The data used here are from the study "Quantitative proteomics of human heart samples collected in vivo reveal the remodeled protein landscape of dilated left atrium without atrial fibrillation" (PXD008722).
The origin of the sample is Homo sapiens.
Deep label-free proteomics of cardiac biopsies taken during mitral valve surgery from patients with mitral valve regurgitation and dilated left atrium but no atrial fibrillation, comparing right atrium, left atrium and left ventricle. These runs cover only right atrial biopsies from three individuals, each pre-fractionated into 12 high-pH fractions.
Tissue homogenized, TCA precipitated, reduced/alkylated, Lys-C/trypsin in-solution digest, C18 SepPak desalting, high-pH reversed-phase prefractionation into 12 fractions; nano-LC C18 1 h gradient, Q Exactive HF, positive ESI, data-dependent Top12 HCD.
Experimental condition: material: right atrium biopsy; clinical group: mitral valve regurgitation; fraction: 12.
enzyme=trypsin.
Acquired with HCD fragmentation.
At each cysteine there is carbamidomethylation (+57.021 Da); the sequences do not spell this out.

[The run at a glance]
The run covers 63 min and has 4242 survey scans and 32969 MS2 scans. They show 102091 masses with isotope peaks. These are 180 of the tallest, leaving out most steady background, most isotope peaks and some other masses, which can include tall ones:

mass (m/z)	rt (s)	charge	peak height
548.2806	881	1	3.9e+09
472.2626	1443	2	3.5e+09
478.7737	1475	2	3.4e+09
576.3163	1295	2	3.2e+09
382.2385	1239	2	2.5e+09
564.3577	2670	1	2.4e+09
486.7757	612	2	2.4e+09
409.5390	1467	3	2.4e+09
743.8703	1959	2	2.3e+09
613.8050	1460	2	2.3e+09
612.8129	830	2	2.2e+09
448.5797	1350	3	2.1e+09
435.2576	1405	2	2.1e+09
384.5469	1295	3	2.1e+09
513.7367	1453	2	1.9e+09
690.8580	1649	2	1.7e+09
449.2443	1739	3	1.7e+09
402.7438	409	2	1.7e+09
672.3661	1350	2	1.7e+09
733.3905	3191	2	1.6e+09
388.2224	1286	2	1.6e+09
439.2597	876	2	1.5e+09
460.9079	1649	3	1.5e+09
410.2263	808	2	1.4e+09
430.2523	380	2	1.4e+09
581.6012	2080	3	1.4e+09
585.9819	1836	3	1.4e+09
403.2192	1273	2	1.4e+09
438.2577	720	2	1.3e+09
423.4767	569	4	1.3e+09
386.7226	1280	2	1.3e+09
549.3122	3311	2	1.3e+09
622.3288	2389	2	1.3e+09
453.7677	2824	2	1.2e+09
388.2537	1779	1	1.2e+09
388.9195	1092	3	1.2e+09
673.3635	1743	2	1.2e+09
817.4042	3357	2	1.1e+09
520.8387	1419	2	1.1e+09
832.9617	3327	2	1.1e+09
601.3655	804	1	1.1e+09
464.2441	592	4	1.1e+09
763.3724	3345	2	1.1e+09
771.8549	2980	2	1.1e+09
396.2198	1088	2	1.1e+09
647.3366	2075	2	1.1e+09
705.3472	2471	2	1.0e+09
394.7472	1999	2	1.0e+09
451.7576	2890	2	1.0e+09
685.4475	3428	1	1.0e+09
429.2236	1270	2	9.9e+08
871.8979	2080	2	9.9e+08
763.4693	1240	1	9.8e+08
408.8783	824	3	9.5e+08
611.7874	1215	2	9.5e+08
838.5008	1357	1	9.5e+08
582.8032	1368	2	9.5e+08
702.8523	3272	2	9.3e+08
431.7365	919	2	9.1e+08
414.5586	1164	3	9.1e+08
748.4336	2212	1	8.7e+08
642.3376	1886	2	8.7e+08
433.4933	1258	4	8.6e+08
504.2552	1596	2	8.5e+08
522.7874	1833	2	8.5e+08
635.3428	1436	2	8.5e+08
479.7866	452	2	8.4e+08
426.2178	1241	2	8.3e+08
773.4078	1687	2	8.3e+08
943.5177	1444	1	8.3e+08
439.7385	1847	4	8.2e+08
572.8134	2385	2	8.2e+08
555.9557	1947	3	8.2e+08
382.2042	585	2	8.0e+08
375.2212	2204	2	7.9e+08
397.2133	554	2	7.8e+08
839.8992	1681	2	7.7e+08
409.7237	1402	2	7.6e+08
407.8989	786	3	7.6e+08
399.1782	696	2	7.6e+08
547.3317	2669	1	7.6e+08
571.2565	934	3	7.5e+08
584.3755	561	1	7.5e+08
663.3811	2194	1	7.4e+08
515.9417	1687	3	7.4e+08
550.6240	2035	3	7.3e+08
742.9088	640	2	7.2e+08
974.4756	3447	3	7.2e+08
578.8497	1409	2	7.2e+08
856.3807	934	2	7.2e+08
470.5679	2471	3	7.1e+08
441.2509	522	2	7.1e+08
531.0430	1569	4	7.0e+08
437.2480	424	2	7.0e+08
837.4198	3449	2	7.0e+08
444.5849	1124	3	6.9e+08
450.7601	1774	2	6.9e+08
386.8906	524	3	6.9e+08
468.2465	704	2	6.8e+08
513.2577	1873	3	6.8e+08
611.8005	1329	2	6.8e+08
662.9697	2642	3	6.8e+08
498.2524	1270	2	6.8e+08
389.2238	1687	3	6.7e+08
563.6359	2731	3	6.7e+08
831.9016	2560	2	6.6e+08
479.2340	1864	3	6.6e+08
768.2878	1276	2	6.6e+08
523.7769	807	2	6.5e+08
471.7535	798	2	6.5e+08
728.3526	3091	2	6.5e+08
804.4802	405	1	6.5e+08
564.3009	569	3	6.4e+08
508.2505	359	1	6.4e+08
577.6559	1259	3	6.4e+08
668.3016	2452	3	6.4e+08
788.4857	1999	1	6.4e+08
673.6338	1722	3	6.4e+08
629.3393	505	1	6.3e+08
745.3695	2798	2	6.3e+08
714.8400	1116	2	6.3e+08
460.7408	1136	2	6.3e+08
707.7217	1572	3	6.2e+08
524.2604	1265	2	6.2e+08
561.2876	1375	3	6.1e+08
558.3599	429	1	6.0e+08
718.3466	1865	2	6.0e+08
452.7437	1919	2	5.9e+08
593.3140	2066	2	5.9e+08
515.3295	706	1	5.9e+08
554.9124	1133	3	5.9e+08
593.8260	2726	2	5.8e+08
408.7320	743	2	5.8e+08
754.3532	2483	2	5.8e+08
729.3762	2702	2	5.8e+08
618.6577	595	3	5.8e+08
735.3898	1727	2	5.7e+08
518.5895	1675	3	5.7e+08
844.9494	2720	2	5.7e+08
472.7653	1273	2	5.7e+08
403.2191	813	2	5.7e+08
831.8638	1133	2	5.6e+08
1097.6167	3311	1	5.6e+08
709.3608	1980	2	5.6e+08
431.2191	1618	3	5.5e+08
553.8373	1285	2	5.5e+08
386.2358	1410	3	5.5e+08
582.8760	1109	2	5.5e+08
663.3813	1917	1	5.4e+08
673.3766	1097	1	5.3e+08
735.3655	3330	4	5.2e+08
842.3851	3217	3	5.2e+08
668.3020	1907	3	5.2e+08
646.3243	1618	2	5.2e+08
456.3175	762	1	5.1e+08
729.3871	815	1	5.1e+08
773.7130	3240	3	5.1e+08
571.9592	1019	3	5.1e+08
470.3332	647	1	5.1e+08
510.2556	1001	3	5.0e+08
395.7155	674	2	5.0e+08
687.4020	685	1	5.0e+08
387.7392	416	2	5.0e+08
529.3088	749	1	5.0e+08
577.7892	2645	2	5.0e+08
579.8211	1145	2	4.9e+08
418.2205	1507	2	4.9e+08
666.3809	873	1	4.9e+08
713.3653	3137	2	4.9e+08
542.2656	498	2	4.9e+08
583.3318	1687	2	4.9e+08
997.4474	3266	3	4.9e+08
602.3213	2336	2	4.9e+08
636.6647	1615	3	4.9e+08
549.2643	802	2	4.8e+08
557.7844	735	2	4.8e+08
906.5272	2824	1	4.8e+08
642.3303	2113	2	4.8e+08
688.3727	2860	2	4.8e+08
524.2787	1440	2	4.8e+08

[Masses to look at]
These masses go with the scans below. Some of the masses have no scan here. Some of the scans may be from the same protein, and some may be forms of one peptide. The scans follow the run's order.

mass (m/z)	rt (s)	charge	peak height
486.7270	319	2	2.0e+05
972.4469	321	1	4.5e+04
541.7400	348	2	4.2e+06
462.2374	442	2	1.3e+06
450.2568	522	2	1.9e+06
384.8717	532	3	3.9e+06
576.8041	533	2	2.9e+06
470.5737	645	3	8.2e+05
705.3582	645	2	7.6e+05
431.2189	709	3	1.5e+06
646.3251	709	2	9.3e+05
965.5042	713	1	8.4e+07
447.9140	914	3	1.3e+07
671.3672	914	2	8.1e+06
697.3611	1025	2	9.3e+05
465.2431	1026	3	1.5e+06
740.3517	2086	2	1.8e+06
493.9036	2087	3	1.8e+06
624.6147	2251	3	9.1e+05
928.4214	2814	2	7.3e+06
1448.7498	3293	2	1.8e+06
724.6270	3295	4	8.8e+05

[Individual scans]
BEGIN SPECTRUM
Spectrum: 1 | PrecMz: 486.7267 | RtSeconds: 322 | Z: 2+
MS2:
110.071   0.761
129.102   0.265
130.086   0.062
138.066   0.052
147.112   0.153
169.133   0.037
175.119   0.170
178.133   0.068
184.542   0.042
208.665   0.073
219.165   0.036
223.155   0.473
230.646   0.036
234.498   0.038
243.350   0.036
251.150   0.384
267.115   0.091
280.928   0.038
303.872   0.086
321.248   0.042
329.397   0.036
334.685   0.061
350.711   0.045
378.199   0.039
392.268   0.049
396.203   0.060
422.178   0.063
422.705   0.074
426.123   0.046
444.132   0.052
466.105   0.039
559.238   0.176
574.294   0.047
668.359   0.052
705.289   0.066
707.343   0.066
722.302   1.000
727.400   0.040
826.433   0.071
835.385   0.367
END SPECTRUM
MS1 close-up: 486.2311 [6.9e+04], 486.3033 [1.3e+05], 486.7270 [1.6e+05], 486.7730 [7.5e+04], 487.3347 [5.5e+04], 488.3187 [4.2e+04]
Rank 1: HLYHCSR
How sure: very high
Source protein: Rho family-interacting cell polarization regulator 1 (RIPOR1, Q6ZS17)
Fragment annotation: 110.071 imm H | 175.119 y1 | 223.155 a2 | 251.150 b2 | 396.203 b3-H2O | 422.178 y3 | 559.238 y4 | 722.302 y5 | 835.385 y6

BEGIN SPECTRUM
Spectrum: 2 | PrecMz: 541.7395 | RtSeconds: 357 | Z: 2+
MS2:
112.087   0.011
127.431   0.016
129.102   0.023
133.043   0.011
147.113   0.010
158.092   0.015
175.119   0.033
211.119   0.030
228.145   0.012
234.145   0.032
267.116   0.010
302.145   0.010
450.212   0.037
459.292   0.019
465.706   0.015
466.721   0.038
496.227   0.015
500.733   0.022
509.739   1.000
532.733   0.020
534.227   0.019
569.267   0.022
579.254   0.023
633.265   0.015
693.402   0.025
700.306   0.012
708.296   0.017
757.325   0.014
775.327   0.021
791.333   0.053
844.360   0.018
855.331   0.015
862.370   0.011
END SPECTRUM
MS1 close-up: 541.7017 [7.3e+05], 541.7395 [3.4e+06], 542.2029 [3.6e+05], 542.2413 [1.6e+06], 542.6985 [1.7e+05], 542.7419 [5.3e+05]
Rank 1: ARM[Oxidation]EEMGSR
How sure: high
Source protein: Apolipoprotein E (APOE, P02649)
Fragment annotation: 112.087 imm R-NH3 | 158.092 y1-NH3 | 175.119 y1 | 211.119 b2-NH3 | 228.145 b2 | 302.145 y3-NH3 | 450.212 y4 | 509.739 precursor-CH4SO++ | 532.733 precursor-H2O++ | 569.267 b5-CH4SO | 579.254 y5 | 633.265 b5 | 700.306 b6-CH4SO | 708.296 y6 | 757.325 b7-CH4SO | 791.333 y7-CH4SO | 844.360 b8-CH4SO | 855.331 y7

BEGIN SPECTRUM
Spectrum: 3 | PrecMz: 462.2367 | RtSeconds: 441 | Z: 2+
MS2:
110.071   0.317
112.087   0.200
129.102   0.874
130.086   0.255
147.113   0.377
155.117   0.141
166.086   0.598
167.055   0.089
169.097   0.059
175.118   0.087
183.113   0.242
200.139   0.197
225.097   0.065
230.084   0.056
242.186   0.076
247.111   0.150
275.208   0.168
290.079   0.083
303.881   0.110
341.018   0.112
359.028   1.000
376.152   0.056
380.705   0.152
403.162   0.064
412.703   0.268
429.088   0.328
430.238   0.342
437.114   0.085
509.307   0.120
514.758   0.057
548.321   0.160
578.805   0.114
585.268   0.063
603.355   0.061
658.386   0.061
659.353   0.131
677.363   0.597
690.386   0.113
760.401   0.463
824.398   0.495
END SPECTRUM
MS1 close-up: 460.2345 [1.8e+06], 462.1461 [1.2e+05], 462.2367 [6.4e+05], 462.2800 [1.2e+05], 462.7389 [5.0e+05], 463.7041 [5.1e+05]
Rank 1: VM[Oxidation]ECLKK
How sure: very high
Source protein: Vacuolar protein sorting-associated protein 35 (VPS35, Q96QK1)
Fragment annotation: 129.102 y1-H2O | 130.086 y1-NH3 | 147.113 y1 | 183.113 b2-CH4SO | 247.111 b2 | 275.208 y2 | 376.152 b3 | 380.705 y6-CH4SO++ | 403.162 internal ECL | 412.703 y6++ | 430.238 precursor-CH4SO++ | 437.114 internal M[Oxidation]EC | 548.321 y4 | 585.268 b5-CH4SO | 659.353 y5-H2O | 677.363 y5 | 760.401 y6-CH4SO | 824.398 y6

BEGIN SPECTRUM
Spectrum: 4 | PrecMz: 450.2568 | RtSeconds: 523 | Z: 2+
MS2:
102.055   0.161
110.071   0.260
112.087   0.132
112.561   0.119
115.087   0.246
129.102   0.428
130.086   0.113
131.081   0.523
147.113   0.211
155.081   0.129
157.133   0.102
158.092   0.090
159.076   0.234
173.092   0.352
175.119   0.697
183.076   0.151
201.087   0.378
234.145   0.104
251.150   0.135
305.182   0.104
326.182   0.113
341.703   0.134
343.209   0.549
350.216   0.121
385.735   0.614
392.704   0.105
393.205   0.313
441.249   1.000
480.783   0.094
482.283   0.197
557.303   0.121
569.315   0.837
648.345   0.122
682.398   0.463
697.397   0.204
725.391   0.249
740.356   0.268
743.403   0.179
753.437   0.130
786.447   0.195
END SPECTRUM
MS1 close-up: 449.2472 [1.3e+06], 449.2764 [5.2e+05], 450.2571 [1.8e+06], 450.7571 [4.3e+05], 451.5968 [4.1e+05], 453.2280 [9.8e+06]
Rank 1: EALSRPAR
How sure: moderate
Source protein: Alpha-1-syntrophin (SNTA1, Q13424), if the peptide is right
Fragment annotation: 102.055 a1 | 112.087 imm R-NH3 | 158.092 y1-NH3 | 173.092 a2 | 175.119 y1 | 183.076 b2-H2O | 201.087 b2 | 326.182 y3-NH3 | 341.703 y6-NH3++ | 343.209 y3 | 350.216 y6++ | 385.735 y7++ | 441.249 precursor-H2O++ | 482.283 y4-NH3 | 557.303 b5 | 569.315 y5-NH3 | 682.398 y6-NH3 | 697.397 a7 | 725.391 b7 | 753.437 y7-NH3

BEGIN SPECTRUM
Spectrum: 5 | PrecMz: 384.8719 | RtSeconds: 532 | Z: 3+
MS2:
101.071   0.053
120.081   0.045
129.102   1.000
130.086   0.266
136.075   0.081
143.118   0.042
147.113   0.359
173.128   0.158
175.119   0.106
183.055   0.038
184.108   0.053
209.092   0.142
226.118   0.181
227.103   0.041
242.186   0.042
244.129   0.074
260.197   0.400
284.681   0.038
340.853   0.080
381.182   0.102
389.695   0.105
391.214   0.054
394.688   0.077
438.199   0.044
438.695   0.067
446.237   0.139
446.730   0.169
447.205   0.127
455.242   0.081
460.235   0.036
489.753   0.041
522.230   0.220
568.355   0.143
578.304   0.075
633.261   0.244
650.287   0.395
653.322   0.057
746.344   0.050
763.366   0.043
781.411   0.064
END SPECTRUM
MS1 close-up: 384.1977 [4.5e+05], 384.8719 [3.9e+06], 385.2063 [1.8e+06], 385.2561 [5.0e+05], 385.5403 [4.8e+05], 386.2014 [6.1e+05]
Rank 1: DKQSYRDLK
How sure: very high
Source protein: Bifunctional phosphoribosylaminoimidazole carboxylase/phosphoribosylaminoimidazole succinocarboxamide synthetase (PAICS, P22234)
Fragment annotation: 101.071 imm Q | 129.102 y1-H2O | 130.086 y1-NH3 | 136.075 imm Y | 147.113 y1 | 226.118 b2-H2O | 227.103 b2-NH3 | 242.186 y2-H2O | 244.129 b2 | 260.197 y2 | 381.182 b6-NH3++ | 389.695 b6++ | 391.214 y6++ | 438.199 b7-H2O++ | 438.695 b7-NH3++ | 446.237 y7-H2O++ | 446.730 y7-NH3++ | 447.205 b7++ | 455.242 y7++ | 522.230 internal SYRD

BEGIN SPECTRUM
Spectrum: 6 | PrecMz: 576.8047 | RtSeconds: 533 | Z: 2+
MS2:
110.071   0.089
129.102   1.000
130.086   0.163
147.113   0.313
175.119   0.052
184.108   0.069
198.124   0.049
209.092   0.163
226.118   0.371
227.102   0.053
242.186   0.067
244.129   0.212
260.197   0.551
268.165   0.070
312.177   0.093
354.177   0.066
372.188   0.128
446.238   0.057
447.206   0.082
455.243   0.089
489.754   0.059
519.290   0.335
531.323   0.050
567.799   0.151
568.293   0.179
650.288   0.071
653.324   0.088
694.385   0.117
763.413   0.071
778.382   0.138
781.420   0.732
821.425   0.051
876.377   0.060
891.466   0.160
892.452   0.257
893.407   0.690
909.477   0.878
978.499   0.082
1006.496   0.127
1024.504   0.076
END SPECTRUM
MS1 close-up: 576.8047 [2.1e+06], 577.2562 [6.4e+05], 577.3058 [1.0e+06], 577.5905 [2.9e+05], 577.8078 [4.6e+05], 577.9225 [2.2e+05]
The same neutral mass as scan 5, at another charge and at about the same time. The peaks in common include that scan's b2, b7++, y1, y2 and y7++.
Rank 1: DKQSYRDLK
How sure: very high
Source protein: Bifunctional phosphoribosylaminoimidazole carboxylase/phosphoribosylaminoimidazole succinocarboxamide synthetase (PAICS, P22234)
Fragment annotation: 129.102 y1-H2O | 130.086 y1-NH3 | 147.113 y1 | 226.118 b2-H2O | 227.102 b2-NH3 | 242.186 y2-H2O | 244.129 b2 | 260.197 y2 | 354.177 b3-H2O | 372.188 b3 | 446.238 y7-H2O++ | 447.206 b7++ | 455.243 y7++ | 519.290 y8++ | 531.323 y4 | 567.799 precursor-H2O++ | 568.293 precursor-NH3++ | 694.385 y5 | 763.413 y6-H2O | 778.382 b6 | 781.420 y6 | 876.377 b7-NH3 | 891.466 y7-H2O | 892.452 y7-NH3 | 893.407 b7 | 909.477 y7 | 978.499 a8 | 1006.496 b8

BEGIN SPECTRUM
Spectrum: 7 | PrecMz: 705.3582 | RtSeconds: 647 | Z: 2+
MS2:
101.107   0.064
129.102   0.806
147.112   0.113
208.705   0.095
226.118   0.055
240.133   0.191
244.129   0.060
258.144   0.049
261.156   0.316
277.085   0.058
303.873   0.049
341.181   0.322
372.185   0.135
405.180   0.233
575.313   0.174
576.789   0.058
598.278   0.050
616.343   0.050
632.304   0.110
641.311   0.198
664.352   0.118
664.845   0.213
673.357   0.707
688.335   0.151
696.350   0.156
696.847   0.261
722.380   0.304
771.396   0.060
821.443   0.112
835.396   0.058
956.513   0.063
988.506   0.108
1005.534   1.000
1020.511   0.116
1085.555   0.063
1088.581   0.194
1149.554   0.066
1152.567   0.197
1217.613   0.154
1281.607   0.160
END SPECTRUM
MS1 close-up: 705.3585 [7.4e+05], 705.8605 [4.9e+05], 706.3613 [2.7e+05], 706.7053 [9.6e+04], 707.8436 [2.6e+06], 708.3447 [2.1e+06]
Rank 1: KEM[Oxidation]PSVFGKENK
How sure: very high
Source protein: EH domain-containing protein 2 (EHD2, Q9NZN4) (or a close relative)
Fragment annotation: 101.107 a1 | 129.102 y1-H2O | 147.112 y1 | 240.133 b2-H2O | 244.129 y2-NH3 | 258.144 b2 | 261.156 y2 | 277.085 internal EM[Oxidation] | 341.181 b3-CH4SO | 372.185 y3-H2O | 405.180 b3 | 575.313 y5 | 576.789 y10++ | 616.343 internal PSVFGK | 632.304 b11++ | 641.311 y11++ | 673.357 precursor-CH4SO++ | 688.335 b6 | 696.350 precursor-H2O++ | 696.847 precursor-NH3++ | 722.380 y6 | 771.396 b7-CH4SO | 821.443 y7 | 835.396 b7 | 956.513 b9-CH4SO | 988.506 y9-NH3 | 1005.534 y9 | 1020.511 b9 | 1085.555 b10-CH4SO | 1149.554 b10 | 1152.567 y10 | 1217.613 y11-CH4SO | 1281.607 y11

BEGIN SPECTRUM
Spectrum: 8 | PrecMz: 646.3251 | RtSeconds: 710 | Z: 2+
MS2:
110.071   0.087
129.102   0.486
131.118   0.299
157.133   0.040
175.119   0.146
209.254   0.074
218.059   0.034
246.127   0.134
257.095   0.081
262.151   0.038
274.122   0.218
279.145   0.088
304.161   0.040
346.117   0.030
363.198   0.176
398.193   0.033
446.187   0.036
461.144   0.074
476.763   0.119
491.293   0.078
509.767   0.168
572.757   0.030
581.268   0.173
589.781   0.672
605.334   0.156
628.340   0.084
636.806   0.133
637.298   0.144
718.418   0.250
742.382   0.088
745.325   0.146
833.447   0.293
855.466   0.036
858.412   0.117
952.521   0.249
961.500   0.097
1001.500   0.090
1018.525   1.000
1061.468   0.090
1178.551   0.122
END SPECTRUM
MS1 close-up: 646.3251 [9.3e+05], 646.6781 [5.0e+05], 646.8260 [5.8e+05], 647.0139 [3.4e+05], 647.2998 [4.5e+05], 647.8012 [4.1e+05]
Rank 1: LCGQDLNKTSR
How sure: very high
Source protein: UDP-N-acetylglucosamine--dolichyl-phosphate N-acetylglucosaminephosphotransferase (DPAGT1, Q9H3H5)
Fragment annotation: 175.119 y1 | 218.059 internal CG | 246.127 a2 | 262.151 y2 | 274.122 b2 | 346.117 internal CGQ | 363.198 y3 | 461.144 internal CGQD | 491.293 y4 | 509.767 y9++ | 581.268 y10-NH3++ | 589.781 y10++ | 605.334 y5 | 718.418 y6 | 833.447 y7 | 961.500 y8 | 1001.500 y9-NH3 | 1018.525 y9 | 1178.551 y10

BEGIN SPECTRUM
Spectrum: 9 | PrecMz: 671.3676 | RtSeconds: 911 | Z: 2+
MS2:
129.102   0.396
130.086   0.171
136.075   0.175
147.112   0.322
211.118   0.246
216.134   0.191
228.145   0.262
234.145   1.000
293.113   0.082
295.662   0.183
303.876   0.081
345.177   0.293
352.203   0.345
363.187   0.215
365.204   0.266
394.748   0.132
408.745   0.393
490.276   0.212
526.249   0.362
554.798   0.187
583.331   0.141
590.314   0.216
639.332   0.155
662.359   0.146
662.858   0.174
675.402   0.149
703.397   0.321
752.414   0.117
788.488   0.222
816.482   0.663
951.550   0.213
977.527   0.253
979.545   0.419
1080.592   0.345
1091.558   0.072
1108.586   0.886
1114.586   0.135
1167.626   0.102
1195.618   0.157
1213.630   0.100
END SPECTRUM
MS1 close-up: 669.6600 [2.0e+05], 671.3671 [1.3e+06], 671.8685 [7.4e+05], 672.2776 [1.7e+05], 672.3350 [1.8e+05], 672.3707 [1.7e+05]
Rank 1: ARHPQLLYESK
How sure: very high
Source protein: Casein kinase I isoform alpha (CSNK1A1, P48729)
Fragment annotation: 129.102 y1-H2O | 130.086 y1-NH3 | 136.075 imm Y | 147.112 y1 | 211.118 b2-NH3 | 216.134 y2-H2O | 228.145 b2 | 234.145 y2 | 293.113 internal YE | 295.662 b5++ | 345.177 y3-H2O | 352.203 b6++ | 363.187 y3 | 365.204 b3 | 408.745 b7++ | 490.276 b8++ | 526.249 y4 | 554.798 b9++ | 590.314 b5 | 639.332 y5 | 662.359 precursor-H2O++ | 662.858 precursor-NH3++ | 675.402 a6 | 703.397 b6 | 752.414 y6 | 788.488 a7 | 816.482 b7 | 951.550 a8 | 977.527 y8 | 979.545 b8 | 1080.592 a9 | 1091.558 b9-NH3 | 1108.586 b9 | 1114.586 y9 | 1167.626 a10 | 1195.618 b10

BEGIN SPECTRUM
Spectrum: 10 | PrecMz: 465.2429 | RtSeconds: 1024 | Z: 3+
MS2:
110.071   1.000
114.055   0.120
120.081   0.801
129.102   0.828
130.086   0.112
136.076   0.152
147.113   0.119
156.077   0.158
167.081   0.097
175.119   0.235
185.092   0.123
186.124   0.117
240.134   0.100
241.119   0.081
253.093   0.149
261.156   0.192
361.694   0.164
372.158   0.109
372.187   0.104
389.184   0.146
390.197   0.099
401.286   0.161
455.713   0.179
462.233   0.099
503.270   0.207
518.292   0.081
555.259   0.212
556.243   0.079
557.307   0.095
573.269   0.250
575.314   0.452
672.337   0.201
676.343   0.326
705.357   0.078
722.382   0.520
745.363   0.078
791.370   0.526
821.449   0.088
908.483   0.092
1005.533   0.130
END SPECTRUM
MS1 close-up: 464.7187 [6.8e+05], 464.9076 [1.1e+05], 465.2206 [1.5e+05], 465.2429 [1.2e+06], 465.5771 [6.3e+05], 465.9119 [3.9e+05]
Relative to scan 7, this peptide measures about 15.99 Da lighter. Shared peaks include scan 7's y1, y2, y5, y6, y7 and y9. Shifted by that mass: that scan's b3 to 389.184, b6 to 672.337.
Rank 1: KEMPSVFGKENK
How sure: very high
Source protein: EH domain-containing protein 2 (EHD2, Q9NZN4) (or a close relative)
Fragment annotation: 120.081 imm F | 129.102 y1-H2O | 130.086 y1-NH3 | 147.113 y1 | 167.081 internal PS-H2O | 185.092 internal PS | 186.124 internal GK | 240.134 b2-H2O | 241.119 b2-NH3 | 261.156 y2 | 361.694 y6++ | 372.158 b3-NH3 | 372.187 y3-H2O | 389.184 b3 | 390.197 y3 | 462.233 internal FGKE | 503.270 y9++ | 518.292 y4 | 555.259 b5-H2O | 556.243 b5-NH3 | 557.307 y5-H2O | 573.269 b5 | 575.314 y5 | 672.337 b6 | 705.357 y6-NH3 | 722.382 y6 | 821.449 y7 | 908.483 y8 | 1005.533 y9

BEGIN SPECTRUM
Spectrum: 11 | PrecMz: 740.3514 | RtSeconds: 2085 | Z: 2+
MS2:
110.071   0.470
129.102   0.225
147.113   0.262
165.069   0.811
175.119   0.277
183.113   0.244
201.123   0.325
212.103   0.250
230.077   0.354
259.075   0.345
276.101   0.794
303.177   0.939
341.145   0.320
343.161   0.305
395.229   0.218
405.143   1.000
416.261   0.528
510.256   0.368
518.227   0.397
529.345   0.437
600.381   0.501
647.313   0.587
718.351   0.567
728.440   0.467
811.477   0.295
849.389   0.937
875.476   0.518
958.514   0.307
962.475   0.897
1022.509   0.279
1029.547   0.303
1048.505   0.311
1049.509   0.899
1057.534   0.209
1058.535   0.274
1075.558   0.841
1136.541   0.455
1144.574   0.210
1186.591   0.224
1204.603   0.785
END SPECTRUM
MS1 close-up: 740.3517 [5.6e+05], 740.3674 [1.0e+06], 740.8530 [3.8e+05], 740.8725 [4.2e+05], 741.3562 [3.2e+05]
Rank 1: M[Oxidation]QELLMAHDFTK
How sure: very high
Source protein: EH domain-containing protein 2 (EHD2, Q9NZN4)
Fragment annotation: 110.071 imm H | 129.102 y1-H2O | 147.113 y1 | 212.103 b2-CH4SO | 259.075 b2-NH3 | 276.101 b2 | 341.145 b3-CH4SO | 395.229 y3 | 405.143 b3 | 510.256 y4 | 518.227 b4 | 647.313 y5 | 718.351 y6 | 849.389 y7 | 962.475 y8 | 1058.535 y9-NH3 | 1075.558 y9 | 1186.591 y10-H2O | 1204.603 y10
Probable second peptide in the scan: ISADAM[Oxidation]M[Oxidation]QALLGAR, 2+, precursor 740.37. Ions: 175.119 y1 | 201.123 b2 | 303.177 y3 | 416.261 y4 | 529.345 y5 | 600.381 y6 | 728.440 y7 | 875.476 y8 | 1022.509 y9

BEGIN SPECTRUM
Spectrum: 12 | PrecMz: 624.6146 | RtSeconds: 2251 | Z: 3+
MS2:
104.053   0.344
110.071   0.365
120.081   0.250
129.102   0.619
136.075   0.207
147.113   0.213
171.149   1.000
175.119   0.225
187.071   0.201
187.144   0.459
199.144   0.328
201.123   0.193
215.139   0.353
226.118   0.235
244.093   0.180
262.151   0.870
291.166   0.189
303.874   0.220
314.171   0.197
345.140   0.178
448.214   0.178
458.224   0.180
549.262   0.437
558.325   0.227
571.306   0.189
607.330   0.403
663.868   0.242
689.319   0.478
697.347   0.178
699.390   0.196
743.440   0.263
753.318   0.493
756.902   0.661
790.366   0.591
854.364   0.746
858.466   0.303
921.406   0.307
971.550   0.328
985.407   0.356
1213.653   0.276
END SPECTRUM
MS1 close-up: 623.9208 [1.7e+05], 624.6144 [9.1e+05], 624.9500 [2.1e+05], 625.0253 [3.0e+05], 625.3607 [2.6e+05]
Rank 1: ITENIGCVMTGM[Oxidation]TADSR
How sure: very high
Source protein: Proteasome subunit alpha type-6 (PSMA6, P60900)
Fragment annotation: 104.053 imm M | 175.119 y1 | 187.144 a2 | 215.139 b2 | 262.151 y2 | 345.140 internal TEN | 448.214 y4 | 458.224 b4 | 549.262 y5 | 571.306 b5 | 689.319 y7-CH4SO | 753.318 y7 | 790.366 y8-CH4SO | 854.364 y8 | 921.406 y9-CH4SO | 985.407 y9

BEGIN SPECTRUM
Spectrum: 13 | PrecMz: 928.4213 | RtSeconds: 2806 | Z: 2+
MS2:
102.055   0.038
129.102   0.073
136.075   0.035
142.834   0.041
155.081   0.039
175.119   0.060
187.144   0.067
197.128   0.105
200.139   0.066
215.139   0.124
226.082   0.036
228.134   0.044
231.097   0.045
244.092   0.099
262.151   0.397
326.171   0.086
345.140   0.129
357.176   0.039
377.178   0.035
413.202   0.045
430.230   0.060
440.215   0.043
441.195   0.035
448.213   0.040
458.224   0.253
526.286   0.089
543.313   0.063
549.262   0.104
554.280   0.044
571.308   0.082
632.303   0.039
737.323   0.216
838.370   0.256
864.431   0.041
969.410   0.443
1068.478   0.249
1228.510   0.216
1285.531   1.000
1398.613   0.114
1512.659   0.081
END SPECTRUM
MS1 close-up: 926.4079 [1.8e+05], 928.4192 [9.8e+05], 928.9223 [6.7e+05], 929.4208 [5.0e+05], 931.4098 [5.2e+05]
Compared with scan 12, the neutral mass is about 15.99 Da lighter. Shared peaks include that scan's b2, b4, b5, y1, y2, y4 and y5. Shifted by that mass: that scan's y7 to 737.323, y8 to 838.370, y9 to 969.410.
Rank 1: ITENIGCVMTGMTADSR
How sure: very high
Source protein: Proteasome subunit alpha type-6 (PSMA6, P60900)
Fragment annotation: 102.055 imm E | 175.119 y1 | 187.144 a2 | 197.128 b2-H2O | 200.139 internal NI-CO | 215.139 b2 | 226.082 internal EN-H2O | 228.134 internal NI | 231.097 internal TE | 244.092 internal EN | 262.151 y2 | 326.171 b3-H2O | 345.140 internal TEN | 357.176 internal ENI | 377.178 y3 | 430.230 a4 | 440.215 b4-H2O | 441.195 b4-NH3 | 448.213 y4 | 458.224 b4 | 543.313 a5 | 549.262 y5 | 554.280 b5-NH3 | 571.308 b5 | 737.323 y7 | 838.370 y8 | 969.410 y9 | 1068.478 y10 | 1228.510 y11 | 1285.531 y12 | 1398.613 y13 | 1512.659 y14

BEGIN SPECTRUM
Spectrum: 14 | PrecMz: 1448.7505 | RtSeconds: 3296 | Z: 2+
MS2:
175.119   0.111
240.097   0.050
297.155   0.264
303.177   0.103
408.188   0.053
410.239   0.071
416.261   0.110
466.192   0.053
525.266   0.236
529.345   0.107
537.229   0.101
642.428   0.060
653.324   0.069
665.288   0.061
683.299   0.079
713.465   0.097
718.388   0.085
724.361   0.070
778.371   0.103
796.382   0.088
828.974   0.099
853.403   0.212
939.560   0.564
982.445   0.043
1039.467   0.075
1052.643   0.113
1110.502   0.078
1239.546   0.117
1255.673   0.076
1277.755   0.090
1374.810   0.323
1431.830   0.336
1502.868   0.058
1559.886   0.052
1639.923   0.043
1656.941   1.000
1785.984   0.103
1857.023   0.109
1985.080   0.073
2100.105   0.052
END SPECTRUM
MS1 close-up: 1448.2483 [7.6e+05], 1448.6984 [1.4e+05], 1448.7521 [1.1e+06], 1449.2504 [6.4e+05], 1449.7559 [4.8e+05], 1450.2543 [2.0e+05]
Rank 1: EQEPAQLN[Deamidated]GAAEPGAGPPQLPEALLLQR as its M+1 isotope
How sure: high
Source protein: Alpha-1-syntrophin (SNTA1, Q13424)
Fragment annotation: 175.119 y1 | 240.097 b2-H2O | 297.155 internal PAQ | 303.177 y2 | 410.239 internal PAQL | 416.261 y3 | 466.192 b4-H2O | 525.266 internal PAQLN[Deamidated] | 529.345 y4 | 537.229 b5-H2O | 642.428 y5 | 665.288 b6-H2O | 683.299 b6 | 713.465 y6 | 778.371 b7-H2O | 796.382 b7 | 828.974 y16++ | 939.560 y8 | 1039.467 b10 | 1052.643 y9 | 1110.502 b11 | 1239.546 b12 | 1277.755 y11 | 1374.810 y12 | 1431.830 y13 | 1502.868 y14 | 1559.886 y15 | 1639.923 y16-NH3 | 1656.941 y16 | 1785.984 y17 | 1857.023 y18 | 1985.080 y20 | 2100.105 y21

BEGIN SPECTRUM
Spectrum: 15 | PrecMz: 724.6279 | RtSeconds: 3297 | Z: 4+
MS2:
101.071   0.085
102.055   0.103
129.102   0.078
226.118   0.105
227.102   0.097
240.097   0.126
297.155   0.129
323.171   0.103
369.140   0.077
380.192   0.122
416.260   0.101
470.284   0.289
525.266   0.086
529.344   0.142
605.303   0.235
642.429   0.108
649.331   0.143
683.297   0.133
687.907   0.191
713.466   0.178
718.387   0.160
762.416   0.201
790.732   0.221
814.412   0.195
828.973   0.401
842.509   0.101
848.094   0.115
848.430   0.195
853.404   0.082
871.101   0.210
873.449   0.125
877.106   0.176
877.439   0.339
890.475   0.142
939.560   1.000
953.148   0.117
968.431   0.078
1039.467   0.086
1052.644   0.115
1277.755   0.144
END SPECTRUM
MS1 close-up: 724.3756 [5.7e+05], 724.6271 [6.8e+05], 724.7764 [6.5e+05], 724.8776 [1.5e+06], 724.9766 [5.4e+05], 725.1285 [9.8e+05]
Rank 1: EQEPAQLN[Deamidated]GAAEPGAGPPQLPEALLLQR
How sure: high
Source protein: Alpha-1-syntrophin (SNTA1, Q13424)
Fragment annotation: 101.071 imm Q | 102.055 a1 | 226.118 internal PQ | 227.102 internal EP | 240.097 b2-H2O | 297.155 internal PAQ | 323.171 internal PPQ | 369.140 b3-H2O | 380.192 internal GPPQ | 416.260 y3 | 470.284 y8++ | 525.266 internal PAQLN[Deamidated] | 529.344 y4 | 642.429 y5 | 683.297 b6 | 687.907 y12++ | 713.466 y6 | 828.973 y16++ | 842.509 y7 | 939.560 y8 | 968.431 b9 | 1039.467 b10 | 1052.644 y9 | 1277.755 y11

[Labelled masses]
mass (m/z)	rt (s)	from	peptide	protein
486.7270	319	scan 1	HLYHCSR	RIPOR1
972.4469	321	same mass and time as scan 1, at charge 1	HLYHCSR	RIPOR1
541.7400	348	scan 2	ARM[Oxidation]EEMGSR	APOE
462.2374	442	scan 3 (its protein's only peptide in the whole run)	VM[Oxidation]ECLKK	VPS35 (rests on one peptide)
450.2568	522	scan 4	EALSRPAR (uncertain)	SNTA1, if the peptide is right
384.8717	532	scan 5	DKQSYRDLK	PAICS
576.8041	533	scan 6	DKQSYRDLK	PAICS
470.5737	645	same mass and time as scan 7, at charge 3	KEM[Oxidation]PSVFGKENK	EHD2 (or a close relative)
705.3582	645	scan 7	KEM[Oxidation]PSVFGKENK	EHD2 (or a close relative)
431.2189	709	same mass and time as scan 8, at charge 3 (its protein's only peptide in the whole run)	LCGQDLNKTSR	DPAGT1 (rests on one peptide)
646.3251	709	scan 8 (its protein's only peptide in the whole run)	LCGQDLNKTSR	DPAGT1 (rests on one peptide)
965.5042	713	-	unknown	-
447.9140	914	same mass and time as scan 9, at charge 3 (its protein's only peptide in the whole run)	ARHPQLLYESK	CSNK1A1 (rests on one peptide)
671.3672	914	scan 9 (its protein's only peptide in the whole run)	ARHPQLLYESK	CSNK1A1 (rests on one peptide)
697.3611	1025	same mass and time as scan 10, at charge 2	KEMPSVFGKENK	EHD2 (or a close relative)
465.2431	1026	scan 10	KEMPSVFGKENK	EHD2 (or a close relative)
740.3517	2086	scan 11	M[Oxidation]QELLMAHDFTK	EHD2
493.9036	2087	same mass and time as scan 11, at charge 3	M[Oxidation]QELLMAHDFTK	EHD2
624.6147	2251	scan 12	ITENIGCVMTGM[Oxidation]TADSR	PSMA6
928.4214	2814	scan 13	ITENIGCVMTGMTADSR	PSMA6
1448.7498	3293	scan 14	EQEPAQLN[Deamidated]GAAEPGAGPPQLPEALLLQR as its M+1 isotope	SNTA1
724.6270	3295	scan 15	EQEPAQLN[Deamidated]GAAEPGAGPPQLPEALLLQR	SNTA1

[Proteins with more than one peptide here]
- Scans 7, 10 and 11: 2 peptides of EH domain-containing protein 2 (EHD2, Q9NZN4). These scans cover residues 316-327 and 359-370 of its 543 residues. 1 of the peptides could also come from a close relative.